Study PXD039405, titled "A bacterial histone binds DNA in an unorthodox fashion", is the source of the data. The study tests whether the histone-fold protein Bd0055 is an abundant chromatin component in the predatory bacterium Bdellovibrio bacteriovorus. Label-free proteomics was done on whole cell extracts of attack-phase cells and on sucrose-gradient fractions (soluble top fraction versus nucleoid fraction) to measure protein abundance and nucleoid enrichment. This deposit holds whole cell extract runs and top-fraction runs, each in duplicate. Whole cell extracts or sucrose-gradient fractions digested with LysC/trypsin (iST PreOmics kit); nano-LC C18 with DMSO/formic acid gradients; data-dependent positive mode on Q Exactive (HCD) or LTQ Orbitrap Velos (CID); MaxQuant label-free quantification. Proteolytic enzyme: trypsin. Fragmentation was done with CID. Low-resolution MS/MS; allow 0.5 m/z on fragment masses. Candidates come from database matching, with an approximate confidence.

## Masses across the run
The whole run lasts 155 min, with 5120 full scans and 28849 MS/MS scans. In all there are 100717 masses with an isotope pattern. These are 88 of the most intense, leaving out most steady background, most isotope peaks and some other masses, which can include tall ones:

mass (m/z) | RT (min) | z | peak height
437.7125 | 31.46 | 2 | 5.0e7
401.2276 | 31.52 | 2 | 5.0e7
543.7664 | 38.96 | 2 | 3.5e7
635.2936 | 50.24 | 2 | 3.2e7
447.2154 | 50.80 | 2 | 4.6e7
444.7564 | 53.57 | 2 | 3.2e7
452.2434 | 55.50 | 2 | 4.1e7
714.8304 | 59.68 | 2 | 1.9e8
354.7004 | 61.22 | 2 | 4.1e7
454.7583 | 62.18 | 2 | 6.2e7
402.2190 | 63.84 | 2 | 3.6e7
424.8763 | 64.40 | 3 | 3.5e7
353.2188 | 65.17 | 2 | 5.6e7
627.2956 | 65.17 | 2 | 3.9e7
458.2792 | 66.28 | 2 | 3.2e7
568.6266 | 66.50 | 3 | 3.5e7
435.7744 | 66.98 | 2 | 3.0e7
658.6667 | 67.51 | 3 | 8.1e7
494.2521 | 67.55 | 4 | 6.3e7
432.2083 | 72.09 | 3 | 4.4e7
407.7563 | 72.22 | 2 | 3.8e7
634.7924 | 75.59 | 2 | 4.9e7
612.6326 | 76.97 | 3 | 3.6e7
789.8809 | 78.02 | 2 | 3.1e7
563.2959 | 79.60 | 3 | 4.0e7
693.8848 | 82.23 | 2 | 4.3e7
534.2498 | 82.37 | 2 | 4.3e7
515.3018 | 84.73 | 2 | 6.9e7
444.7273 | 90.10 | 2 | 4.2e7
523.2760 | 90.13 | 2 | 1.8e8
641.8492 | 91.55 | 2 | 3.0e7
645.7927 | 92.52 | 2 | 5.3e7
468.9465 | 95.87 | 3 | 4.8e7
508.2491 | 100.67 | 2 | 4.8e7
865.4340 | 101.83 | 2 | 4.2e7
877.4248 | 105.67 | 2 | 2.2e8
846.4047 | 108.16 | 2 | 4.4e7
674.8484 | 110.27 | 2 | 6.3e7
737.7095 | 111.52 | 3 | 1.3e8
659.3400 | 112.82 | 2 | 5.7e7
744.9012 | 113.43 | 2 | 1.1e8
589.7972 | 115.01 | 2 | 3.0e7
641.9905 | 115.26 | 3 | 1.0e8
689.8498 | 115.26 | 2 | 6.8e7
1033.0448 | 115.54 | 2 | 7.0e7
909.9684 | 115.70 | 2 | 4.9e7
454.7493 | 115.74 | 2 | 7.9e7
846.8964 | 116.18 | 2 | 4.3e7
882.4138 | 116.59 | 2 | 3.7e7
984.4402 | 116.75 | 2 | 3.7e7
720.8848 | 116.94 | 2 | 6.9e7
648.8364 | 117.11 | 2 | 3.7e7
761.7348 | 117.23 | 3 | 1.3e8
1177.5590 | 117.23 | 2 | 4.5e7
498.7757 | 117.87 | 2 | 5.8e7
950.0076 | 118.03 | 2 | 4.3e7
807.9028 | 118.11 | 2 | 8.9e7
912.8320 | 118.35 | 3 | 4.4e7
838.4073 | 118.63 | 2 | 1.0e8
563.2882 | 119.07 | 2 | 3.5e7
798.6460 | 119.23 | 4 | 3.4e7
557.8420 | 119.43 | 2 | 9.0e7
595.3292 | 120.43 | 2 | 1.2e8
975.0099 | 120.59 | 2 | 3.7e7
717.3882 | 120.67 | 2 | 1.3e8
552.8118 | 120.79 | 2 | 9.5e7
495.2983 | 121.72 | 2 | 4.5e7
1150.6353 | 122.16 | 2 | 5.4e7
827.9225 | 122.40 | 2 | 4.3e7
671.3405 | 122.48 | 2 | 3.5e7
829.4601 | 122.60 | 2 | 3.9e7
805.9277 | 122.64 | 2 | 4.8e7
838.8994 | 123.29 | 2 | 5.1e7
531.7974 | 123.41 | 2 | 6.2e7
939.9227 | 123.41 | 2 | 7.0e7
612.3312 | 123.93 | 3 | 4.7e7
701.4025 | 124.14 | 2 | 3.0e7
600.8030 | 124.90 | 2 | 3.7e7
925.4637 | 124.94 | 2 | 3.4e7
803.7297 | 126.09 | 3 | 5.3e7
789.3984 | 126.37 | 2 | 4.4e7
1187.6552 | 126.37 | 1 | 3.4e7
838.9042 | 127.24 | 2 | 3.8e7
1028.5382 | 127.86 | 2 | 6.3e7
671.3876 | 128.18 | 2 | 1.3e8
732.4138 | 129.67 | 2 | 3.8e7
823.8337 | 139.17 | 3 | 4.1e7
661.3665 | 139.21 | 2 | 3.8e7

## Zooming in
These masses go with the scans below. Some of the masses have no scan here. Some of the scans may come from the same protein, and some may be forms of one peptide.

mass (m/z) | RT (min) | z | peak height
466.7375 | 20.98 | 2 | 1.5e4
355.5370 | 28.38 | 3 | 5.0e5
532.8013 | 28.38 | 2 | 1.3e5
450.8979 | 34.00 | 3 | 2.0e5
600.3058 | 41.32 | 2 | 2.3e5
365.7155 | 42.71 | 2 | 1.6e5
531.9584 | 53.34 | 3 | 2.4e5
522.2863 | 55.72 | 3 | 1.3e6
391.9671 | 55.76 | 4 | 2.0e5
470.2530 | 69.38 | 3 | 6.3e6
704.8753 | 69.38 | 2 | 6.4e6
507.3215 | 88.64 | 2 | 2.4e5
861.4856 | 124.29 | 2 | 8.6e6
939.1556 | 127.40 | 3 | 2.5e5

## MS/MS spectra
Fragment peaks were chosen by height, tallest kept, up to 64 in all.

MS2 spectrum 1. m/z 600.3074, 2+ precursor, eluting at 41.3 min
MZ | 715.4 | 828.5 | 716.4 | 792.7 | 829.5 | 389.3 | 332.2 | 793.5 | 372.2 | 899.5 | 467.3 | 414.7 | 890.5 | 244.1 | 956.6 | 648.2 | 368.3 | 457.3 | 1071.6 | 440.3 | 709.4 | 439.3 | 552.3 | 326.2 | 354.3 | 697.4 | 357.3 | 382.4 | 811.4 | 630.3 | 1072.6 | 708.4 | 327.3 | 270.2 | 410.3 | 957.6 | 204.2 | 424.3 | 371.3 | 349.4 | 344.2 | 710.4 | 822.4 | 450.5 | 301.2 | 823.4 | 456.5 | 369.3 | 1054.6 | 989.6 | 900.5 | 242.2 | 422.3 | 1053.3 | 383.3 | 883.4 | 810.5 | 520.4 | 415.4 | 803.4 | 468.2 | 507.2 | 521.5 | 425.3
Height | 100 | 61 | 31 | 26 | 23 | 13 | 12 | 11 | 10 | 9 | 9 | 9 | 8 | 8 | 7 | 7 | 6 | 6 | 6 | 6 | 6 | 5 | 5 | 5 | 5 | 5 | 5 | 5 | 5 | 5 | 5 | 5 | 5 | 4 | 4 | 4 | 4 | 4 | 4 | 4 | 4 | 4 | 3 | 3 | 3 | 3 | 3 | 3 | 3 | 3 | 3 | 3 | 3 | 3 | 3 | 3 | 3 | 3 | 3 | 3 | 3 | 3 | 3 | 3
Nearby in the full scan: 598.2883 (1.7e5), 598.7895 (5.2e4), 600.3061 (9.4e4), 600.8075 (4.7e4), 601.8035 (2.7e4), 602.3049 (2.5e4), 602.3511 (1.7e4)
Best hit: GADGALYYK[+57.0215]GK [favoured, 70%]
Source protein: Large ribosomal subunit protein bL32 (rpmF, Q6MLJ4), if the peptide is right
Marked peaks: y5 (715.4) | y6 (828.5) | y5 M+1 (716.4) | y6 M+1 (829.5) | y3 (389.3) | b5 or y3-NH3 (372.2) | y7 (899.5) | b6-H2O (467.3) | y6++ (414.7) | b3 (244.1) | y8 (956.6) | a6 (457.3) | y9 (1071.6) | y4 (552.3) | y5-H2O (697.4) | b7-H2O (630.3) | y9 M+1 (1072.6) | y8 M+1 (957.6) | y2 (204.2) | y3-H2O (371.3) | a5 (344.2) | b4 (301.2) | y9-NH3 (1054.6) | y7 M+1 (900.5) | y6-H2O (810.5) | b6-H2O M+1 (468.2)

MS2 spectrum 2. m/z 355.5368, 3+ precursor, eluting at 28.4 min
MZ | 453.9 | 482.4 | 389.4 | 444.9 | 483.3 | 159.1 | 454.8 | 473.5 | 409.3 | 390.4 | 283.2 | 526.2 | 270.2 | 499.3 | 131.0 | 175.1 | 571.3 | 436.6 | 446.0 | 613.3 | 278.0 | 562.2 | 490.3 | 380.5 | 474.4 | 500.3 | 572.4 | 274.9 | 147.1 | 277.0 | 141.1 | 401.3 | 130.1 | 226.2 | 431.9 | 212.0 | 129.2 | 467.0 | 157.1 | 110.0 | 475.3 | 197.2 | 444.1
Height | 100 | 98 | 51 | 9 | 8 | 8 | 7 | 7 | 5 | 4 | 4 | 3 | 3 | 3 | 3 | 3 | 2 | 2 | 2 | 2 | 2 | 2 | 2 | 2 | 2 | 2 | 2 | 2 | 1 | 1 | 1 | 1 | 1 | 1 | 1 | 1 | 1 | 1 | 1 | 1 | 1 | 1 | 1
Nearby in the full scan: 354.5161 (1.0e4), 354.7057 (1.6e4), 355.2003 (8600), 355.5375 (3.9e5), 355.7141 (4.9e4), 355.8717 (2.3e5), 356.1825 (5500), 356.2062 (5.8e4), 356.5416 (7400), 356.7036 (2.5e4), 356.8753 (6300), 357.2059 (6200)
Best hit: TGELVRPHR [secure, 99%]
Source protein: Large ribosomal subunit protein bL32 (rpmF, Q6MLJ4)
Marked peaks: y7++ (453.9) | y8++ (482.4) | y6++ (389.4) | y7-H2O++ (444.9) | b2 (159.1) | y3 (409.3) | y4++ (283.2) | b3-H2O (270.2) | a2 (131.0) | y1 (175.1)

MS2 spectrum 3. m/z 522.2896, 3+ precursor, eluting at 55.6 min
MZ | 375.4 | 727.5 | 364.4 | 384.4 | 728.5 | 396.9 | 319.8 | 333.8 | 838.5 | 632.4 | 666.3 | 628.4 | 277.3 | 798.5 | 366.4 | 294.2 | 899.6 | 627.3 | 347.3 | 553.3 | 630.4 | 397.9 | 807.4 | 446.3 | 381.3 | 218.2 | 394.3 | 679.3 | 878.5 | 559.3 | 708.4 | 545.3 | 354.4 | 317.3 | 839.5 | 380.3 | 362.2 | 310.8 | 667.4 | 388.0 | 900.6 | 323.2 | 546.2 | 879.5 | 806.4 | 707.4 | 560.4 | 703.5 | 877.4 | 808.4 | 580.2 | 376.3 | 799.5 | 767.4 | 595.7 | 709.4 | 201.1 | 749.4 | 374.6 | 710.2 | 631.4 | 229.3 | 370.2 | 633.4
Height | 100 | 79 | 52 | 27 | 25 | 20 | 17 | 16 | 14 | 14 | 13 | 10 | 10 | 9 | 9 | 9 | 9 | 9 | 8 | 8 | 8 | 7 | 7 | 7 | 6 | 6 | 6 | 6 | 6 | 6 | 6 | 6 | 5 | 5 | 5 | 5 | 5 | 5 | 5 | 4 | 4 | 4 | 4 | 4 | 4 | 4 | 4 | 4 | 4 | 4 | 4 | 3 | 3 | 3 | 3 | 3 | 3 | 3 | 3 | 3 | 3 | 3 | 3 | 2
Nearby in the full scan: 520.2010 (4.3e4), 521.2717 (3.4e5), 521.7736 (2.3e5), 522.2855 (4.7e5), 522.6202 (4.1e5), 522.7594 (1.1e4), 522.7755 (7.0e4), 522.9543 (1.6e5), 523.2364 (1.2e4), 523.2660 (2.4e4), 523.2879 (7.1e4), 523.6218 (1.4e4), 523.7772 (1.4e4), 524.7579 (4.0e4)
Best hit: RSHDGLTAPAIAVEK [secure, 99%]
Source protein: Large ribosomal subunit protein bL32 (rpmF, Q6MLJ4)
Marked peaks: y3 (375.4) | y7 (727.5) | y7++ (364.4) | b7++ (384.4) | y7 M+1 (728.5) | b6++ (333.8) | b8 (838.5) | b6 (666.3) | b5++ (277.3) | y8 (798.5) | y9 (899.6) | b5 (553.3) | y6 (630.4) | y4 (446.3) | b3 (381.3) | y5 (559.3) | b8 M+1 (839.5) | b6 M+1 (667.4) | y9 M+1 (900.6) | y3 M+1 (376.3) | y8 M+1 (799.5) | b7 (767.4) | b7-H2O (749.4) | y6 M+1 (631.4)

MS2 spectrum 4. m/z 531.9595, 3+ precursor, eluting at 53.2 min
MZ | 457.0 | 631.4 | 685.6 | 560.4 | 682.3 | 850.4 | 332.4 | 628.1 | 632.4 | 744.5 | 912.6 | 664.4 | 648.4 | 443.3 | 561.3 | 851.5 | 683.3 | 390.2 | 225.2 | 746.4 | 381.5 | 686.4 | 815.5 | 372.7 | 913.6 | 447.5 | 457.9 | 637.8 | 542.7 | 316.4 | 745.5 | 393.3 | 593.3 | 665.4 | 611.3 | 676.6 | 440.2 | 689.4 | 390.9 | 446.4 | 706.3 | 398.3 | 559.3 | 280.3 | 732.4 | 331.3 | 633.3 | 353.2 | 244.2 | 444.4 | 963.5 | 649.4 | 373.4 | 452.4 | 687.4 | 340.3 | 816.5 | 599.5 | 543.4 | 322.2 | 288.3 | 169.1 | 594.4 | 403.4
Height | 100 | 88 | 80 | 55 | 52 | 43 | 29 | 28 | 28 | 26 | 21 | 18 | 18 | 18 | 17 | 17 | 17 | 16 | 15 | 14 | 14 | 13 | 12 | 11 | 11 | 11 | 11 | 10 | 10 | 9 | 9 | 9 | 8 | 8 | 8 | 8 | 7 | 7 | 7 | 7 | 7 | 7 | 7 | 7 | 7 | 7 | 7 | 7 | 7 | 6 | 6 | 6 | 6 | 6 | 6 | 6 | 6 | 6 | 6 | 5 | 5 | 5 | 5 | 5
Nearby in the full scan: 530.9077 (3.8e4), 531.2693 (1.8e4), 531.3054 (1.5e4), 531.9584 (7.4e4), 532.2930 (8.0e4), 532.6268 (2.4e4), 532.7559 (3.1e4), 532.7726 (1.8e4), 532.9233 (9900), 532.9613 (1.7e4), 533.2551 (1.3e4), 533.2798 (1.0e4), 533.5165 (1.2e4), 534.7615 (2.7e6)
Best hit: SHDGLTAPAIAVEK[+57.0215]K [favoured, 70%]; SHDGLTAPAIAVEKK[+57.0215] [outside chance, 5%]
These differ only in where the modification sits.
Source protein: Large ribosomal subunit protein bL32 (rpmF, Q6MLJ4), if the peptide is right
Marked peaks for the leading candidate: y8++ (457.0) | y5 (631.4) | y13++ (685.6) | y4 (560.4) | b7 (682.3) | b9 (850.4) | y2 (332.4) | y12++ (628.1) | y5 M+1 (632.4) | y6 (744.5) | y8 (912.6) | b7-H2O (664.4) | y3-H2O (443.3) | y4 M+1 (561.3) | b9 M+1 (851.5) | b7 M+1 (683.3) | b8++ (390.2) | b2 (225.2) | y7 (815.5) | y6++ (372.7) | y8 M+1 (913.6) | y10++ (542.7) | y5++ (316.4) | y6 M+1 (745.5) | b6-H2O (593.3) | b7-H2O M+1 (665.4) | b6 (611.3) | b10 (963.5) | b3 (340.3) | y7 M+1 (816.5) | y11++ (599.5) | b3-H2O (322.2)

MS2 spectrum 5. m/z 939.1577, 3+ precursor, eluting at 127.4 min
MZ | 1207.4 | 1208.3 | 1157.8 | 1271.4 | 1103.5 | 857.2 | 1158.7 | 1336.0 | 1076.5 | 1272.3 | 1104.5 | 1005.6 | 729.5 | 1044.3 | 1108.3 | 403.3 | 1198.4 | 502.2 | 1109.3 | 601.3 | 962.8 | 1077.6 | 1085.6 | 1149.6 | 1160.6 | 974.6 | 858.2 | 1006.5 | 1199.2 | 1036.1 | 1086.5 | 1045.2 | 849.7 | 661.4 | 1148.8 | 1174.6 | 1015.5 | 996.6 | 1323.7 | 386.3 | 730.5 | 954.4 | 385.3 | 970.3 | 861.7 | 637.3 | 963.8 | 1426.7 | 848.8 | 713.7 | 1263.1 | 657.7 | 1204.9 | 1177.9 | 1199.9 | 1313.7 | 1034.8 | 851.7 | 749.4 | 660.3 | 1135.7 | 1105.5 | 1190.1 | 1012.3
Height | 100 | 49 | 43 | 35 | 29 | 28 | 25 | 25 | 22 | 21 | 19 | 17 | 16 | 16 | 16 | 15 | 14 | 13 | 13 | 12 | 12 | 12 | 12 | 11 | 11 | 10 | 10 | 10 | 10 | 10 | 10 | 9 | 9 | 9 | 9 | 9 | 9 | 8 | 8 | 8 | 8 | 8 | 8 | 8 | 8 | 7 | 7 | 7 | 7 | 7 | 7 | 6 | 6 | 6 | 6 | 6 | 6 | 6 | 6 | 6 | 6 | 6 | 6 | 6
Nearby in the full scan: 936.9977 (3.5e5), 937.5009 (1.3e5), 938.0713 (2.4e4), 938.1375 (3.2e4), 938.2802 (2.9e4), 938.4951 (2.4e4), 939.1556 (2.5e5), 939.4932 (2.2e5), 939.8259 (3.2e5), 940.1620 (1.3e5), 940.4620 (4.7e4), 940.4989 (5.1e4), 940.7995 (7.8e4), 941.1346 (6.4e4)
Best hit: EMGSLHDYGIPLIANQALYQVVQQK [secure, 99%]
Source protein: PNPLA domain-containing protein (Bd3882, Q6MGP2)
Marked peaks: b22++ (1207.4) | b21++ (1157.8) | b23++ (1271.4) | b10 (1103.5) | y15++ (857.2) | y9 (1076.5) | b10 M+1 (1104.5) | y8 (1005.6) | y6 (729.5) | b19++ (1044.3) | b20++ (1108.3) | y3 (403.3) | y4 (502.2) | y5 (601.3) | b18++ (962.8) | y9 M+1 (1077.6) | b10-H2O (1085.6) | y20++ (1149.6) | y8 M+1 (1006.5) | b10-H2O M+1 (1086.5) | y6 M+1 (730.5) | y3-H2O (385.3) | b6-H2O (637.3) | b13 (1426.7) | b13++ (713.7) | y10 (1204.9) | b12 (1313.7) | b14++ (749.4)

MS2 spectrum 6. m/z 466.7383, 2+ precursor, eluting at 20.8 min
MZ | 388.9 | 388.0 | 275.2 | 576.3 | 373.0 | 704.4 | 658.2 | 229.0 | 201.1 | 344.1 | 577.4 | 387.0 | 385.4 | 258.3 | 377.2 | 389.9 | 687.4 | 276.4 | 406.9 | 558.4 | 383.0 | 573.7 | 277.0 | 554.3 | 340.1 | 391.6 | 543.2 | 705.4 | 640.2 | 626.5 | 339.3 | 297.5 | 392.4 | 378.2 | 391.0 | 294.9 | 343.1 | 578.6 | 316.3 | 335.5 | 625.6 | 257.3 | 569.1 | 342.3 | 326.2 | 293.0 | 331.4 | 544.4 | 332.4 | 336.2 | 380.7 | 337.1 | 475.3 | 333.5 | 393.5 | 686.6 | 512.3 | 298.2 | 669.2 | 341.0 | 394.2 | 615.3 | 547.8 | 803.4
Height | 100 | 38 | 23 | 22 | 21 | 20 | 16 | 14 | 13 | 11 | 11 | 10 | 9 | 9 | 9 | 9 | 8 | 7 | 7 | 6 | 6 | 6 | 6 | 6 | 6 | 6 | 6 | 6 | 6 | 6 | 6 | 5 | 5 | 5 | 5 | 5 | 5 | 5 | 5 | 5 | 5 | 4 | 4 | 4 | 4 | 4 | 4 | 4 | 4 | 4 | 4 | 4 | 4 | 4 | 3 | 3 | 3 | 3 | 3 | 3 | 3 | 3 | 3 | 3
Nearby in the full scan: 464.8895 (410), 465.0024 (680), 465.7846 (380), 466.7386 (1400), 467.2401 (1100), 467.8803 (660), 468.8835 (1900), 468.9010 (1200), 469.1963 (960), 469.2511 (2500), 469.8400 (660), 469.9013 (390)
Best hit: DLQEGDKK [favoured, 70%]
Source protein: Peptidyl-prolyl cis-trans isomerase (slyD, Q6MQW6), if the peptide is right
Marked peaks: y2 (275.2) | y5 (576.3) | y6 (704.4) | b6 (658.2) | b2 (229.0) | a2 (201.1) | y5 M+1 (577.4) | y2-NH3 (258.3) | y6-NH3 (687.4) | b3-NH3 (340.1) | b5 (543.2) | y6 M+1 (705.4) | b6-H2O (640.2) | b3-H2O (339.3)

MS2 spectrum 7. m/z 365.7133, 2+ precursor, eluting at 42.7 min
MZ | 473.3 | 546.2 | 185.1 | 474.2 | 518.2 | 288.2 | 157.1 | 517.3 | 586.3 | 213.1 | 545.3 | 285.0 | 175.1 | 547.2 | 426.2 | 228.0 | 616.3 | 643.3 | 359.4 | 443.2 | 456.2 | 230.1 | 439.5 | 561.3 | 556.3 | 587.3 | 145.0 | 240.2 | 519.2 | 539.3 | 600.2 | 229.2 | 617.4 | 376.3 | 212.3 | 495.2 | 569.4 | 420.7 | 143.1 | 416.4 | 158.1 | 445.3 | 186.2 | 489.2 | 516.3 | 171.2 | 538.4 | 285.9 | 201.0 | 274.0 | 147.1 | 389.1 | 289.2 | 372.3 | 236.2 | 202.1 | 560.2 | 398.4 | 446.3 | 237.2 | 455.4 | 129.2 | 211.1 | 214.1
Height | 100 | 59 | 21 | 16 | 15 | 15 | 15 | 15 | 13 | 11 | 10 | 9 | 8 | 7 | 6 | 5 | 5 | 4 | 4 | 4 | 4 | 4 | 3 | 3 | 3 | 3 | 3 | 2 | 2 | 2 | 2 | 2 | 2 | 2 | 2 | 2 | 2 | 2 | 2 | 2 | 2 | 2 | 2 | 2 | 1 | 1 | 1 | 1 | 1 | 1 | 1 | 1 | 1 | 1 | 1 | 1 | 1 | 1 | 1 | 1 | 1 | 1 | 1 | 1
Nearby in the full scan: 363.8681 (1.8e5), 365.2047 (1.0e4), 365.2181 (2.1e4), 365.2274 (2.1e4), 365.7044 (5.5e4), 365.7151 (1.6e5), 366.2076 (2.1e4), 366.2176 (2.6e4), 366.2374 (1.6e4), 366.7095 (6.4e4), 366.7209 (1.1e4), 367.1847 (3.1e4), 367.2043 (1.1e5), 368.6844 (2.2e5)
Best hit: SGINALR [secure, 99%]
Source protein: PNPLA domain-containing protein (Bd3882, Q6MGP2)
Marked peaks: y4 (473.3) | y4 M+1 (474.2) | y2 (288.2) | y1-H2O (157.1) | y5 (586.3) | y1 (175.1) | b5-NH3 (426.2) | y6 (643.3) | b5 (443.2) | y4-NH3 (456.2) | a3 (230.1) | b6 (556.3) | y5 M+1 (587.3) | b2 (145.0) | b3-H2O (240.2) | b6-NH3 (539.3)

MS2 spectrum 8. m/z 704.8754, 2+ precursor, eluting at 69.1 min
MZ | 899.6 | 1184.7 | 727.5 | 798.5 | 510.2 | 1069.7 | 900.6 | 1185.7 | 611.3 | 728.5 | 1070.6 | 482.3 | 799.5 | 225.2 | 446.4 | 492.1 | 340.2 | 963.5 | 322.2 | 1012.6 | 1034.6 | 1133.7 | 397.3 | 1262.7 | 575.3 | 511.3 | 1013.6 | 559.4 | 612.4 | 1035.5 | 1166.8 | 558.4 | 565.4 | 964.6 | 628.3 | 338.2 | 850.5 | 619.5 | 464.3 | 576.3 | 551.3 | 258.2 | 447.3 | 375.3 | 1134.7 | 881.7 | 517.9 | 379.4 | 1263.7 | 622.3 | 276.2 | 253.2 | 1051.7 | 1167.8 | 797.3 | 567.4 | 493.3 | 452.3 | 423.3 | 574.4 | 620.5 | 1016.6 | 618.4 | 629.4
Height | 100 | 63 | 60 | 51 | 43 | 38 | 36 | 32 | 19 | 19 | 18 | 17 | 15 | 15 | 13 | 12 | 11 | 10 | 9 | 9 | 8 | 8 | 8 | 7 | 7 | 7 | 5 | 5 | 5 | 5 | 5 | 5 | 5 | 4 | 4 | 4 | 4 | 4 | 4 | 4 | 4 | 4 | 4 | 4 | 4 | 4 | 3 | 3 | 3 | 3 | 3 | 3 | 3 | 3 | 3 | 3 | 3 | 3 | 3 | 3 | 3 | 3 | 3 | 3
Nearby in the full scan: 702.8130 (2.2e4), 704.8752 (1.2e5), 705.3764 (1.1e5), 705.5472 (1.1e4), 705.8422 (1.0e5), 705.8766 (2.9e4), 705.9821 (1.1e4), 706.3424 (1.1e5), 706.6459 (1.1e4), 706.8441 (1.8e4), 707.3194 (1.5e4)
Against scan 3, the neutral mass is about 156.11 Da lighter. Recurring here: that scan's y3, y4, y5, y7, y8 and y9. Shifted by that mass: that scan's b3 to 225.2 (b2 here), b5 to 397.3 (b4 here), b6 to 510.2 (b5 here), b7 to 611.3 (b6 here).
Best hit: SHDGLTAPAIAVEK [secure, 99%]
Source protein: Large ribosomal subunit protein bL32 (rpmF, Q6MLJ4)
Marked peaks: y9 (899.6) | y12 (1184.7) | y7 (727.5) | y8 (798.5) | b5 (510.2) | y11 (1069.7) | y9 M+1 (900.6) | y12 M+1 (1185.7) | b6 (611.3) | y7 M+1 (728.5) | y11 M+1 (1070.6) | a5 (482.3) | y8 M+1 (799.5) | b2 (225.2) | y4 (446.4) | b5-H2O (492.1) | b3 (340.2) | b10 (963.5) | b3-H2O (322.2) | y10 (1012.6) | b11 (1034.6) | b12 (1133.7) | b4 (397.3) | b13 (1262.7) | b5 M+1 (511.3) | y10 M+1 (1013.6) | y5 (559.4) | b11 M+1 (1035.5) | y12-H2O (1166.8) | b10 M+1 (964.6) | b9 (850.5) | y2-H2O (258.2) | y4 M+1 (447.3) | y3 (375.3) | b12 M+1 (1134.7) | b13 M+1 (1263.7) | y2 (276.2) | y11-H2O (1051.7) | y12-H2O M+1 (1167.8) | b11-H2O (1016.6)

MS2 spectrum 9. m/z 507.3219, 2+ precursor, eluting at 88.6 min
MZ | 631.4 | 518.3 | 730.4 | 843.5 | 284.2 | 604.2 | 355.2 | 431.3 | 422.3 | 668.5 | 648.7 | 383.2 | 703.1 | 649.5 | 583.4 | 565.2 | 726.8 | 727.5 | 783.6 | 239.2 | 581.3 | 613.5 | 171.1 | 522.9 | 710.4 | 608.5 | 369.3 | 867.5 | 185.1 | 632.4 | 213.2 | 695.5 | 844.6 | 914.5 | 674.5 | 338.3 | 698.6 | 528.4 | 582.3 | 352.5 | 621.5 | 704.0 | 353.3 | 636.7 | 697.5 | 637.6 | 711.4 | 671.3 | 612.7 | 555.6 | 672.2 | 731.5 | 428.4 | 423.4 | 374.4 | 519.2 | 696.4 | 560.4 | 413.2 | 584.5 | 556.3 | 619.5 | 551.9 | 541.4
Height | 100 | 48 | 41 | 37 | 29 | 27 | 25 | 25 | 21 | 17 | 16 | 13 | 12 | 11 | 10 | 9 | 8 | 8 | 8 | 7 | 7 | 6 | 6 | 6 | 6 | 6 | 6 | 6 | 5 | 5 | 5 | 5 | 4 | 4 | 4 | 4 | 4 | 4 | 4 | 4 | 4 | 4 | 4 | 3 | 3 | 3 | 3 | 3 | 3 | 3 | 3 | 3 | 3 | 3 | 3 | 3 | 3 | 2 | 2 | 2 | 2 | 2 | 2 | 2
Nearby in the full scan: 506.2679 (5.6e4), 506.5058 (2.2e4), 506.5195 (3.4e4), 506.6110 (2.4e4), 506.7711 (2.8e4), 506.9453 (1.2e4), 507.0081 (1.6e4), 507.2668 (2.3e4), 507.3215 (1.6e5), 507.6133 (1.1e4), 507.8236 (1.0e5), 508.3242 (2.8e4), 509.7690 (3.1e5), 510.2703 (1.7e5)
Best hit: VALVLSGGGIK [secure, 99%]
Source protein: PNPLA domain-containing protein (Bd3882, Q6MGP2)
Marked peaks: y7 (631.4) | y6 (518.3) | y8 (730.4) | y9 (843.5) | b3 (284.2) | a4 (355.2) | y5 (431.3) | y9++ (422.3) | b4 (383.2) | b6 (583.4) | b2 (171.1) | b10 (867.5) | y7 M+1 (632.4) | y9 M+1 (844.6) | y10 (914.5) | b8 (697.5) | y8 M+1 (731.5) | y6 M+1 (519.2) | b6 M+1 (584.5)

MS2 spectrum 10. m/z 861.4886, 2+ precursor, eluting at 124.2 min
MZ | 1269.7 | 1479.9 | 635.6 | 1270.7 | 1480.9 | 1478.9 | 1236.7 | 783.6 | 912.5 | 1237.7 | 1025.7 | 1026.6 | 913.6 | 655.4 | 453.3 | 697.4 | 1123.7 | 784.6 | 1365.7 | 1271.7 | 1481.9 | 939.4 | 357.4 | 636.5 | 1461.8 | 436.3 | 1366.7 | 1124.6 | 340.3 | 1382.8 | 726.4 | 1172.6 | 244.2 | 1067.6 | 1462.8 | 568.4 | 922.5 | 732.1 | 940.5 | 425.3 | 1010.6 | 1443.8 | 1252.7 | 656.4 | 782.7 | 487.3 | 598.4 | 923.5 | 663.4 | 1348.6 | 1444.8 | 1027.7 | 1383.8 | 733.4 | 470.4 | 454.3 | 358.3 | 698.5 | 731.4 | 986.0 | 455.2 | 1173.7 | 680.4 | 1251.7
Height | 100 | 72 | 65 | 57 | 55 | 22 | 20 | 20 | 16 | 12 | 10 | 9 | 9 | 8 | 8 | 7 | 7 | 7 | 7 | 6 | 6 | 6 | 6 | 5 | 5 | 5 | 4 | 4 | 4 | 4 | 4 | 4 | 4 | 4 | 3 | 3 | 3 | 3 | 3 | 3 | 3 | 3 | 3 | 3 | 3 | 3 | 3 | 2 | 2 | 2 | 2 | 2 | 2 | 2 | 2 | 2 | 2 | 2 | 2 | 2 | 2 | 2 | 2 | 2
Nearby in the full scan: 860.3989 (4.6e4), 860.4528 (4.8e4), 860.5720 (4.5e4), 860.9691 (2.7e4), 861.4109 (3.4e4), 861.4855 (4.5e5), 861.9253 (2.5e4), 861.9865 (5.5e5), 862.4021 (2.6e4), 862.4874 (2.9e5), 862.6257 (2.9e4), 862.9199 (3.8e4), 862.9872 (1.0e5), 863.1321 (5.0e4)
Best hit: NQPLPFLEGAGQIIPK [secure, 99%]
Source protein: Peptidyl-prolyl cis-trans isomerase (slyD, Q6MQW6)
Marked peaks: y12 (1269.7) | y14 (1479.9) | y12++ (635.6) | y12 M+1 (1270.7) | y14 M+1 (1480.9) | b14 (1478.9) | y8 (783.6) | y9 (912.5) | y10 (1025.7) | y9 M+1 (913.6) | y6 (655.4) | b6 (697.4) | y8 M+1 (784.6) | b13 (1365.7) | b8 (939.4) | y3 (357.4) | b4-NH3 (436.3) | b13 M+1 (1366.7) | b11 (1124.6) | y13 (1382.8) | y7 (726.4) | y11 (1172.6) | y2 (244.2) | b10 (1067.6) | b8-NH3 (922.5) | b8 M+1 (940.5) | a4 (425.3) | y6 M+1 (656.4) | y5 (598.4) | b8-NH3 M+1 (923.5) | b13-NH3 (1348.6) | y13 M+1 (1383.8) | y4 (470.4) | b6 M+1 (698.5) | y11 M+1 (1173.7) | b6-NH3 (680.4) | y12-H2O (1251.7)

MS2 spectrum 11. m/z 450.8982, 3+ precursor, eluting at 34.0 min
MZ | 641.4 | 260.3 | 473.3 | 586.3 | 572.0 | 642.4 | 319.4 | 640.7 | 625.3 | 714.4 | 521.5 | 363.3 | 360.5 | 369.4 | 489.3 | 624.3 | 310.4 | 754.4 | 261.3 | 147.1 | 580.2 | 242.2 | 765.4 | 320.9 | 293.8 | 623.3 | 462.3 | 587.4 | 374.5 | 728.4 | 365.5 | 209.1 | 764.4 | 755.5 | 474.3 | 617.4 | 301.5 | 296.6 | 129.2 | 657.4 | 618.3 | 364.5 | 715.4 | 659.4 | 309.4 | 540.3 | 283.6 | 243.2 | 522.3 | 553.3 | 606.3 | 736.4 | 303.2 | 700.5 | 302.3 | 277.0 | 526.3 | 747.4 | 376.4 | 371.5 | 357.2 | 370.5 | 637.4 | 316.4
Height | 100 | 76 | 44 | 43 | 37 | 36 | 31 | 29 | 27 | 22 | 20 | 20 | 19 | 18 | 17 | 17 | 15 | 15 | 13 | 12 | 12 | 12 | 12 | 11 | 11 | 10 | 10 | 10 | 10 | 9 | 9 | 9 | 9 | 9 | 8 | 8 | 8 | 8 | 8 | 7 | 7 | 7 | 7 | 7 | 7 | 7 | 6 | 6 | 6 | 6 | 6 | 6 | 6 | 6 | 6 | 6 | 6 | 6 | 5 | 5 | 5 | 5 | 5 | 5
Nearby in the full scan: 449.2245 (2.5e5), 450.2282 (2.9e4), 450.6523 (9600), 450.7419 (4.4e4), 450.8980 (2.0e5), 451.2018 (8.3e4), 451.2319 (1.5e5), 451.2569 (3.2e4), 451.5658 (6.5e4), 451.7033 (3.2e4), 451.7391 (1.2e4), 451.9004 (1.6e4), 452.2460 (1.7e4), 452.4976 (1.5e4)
Best hit: AHK[+57.0215]GADGALYYK [favoured, 70%]
Source protein: Large ribosomal subunit protein bL32 (rpmF, Q6MLJ4), if the peptide is right
Marked peaks: y3 (473.3) | y4 (586.3) | y10++ (572.0) | b6++ (319.4) | y6 (714.4) | b10++ (521.5) | b6-H2O++ or y2 (310.4) | y1 (147.1) | b8 (765.4) | y4++ or b9+++ (293.8) | y4 M+1 (587.4) | b8-H2O++ (374.5) | b2 (209.1) | y3 M+1 (474.3) | y1-H2O (129.2) | y5 (657.4) | y6 M+1 (715.4) | b8-H2O (747.4) | b6 (637.4)

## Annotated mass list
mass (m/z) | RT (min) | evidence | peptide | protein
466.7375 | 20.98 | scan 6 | DLQEGDKK (uncertain) | slyD, if the peptide is right
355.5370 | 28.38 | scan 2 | TGELVRPHR | rpmF
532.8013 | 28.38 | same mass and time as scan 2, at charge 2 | TGELVRPHR | rpmF
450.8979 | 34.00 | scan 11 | AHK[+57.0215]GADGALYYK (uncertain) | rpmF, if the peptide is right
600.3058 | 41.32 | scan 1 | GADGALYYK[+57.0215]GK (uncertain) | rpmF, if the peptide is right
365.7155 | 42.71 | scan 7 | SGINALR | PNPLA domain-containing protein (Q6MGP2)
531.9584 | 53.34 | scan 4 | SHDGLTAPAIAVEK[+57.0215]K (uncertain) | rpmF, if the peptide is right
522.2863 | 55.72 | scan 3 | RSHDGLTAPAIAVEK | rpmF
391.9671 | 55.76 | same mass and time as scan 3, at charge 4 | RSHDGLTAPAIAVEK | rpmF
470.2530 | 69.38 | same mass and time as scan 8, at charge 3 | SHDGLTAPAIAVEK | rpmF
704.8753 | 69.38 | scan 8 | SHDGLTAPAIAVEK | rpmF
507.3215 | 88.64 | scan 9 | VALVLSGGGIK | PNPLA domain-containing protein (Q6MGP2)
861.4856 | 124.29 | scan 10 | NQPLPFLEGAGQIIPK | slyD
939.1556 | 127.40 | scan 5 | EMGSLHDYGIPLIANQALYQVVQQK | PNPLA domain-containing protein (Q6MGP2)

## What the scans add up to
- Scans 2, 3 and 8: 3 peptides of Large ribosomal subunit protein bL32 (rpmF, Q6MLJ4). These scans cover residues 17-31 and 33-41 of its 61 residues. Scans 1, 4 and 11 may belong here too.
- Scans 5, 7 and 9: 3 peptides of PNPLA domain-containing protein (Bd3882, Q6MGP2). These scans cover residues 9-19, 279-303 and 389-395 of its 399 residues.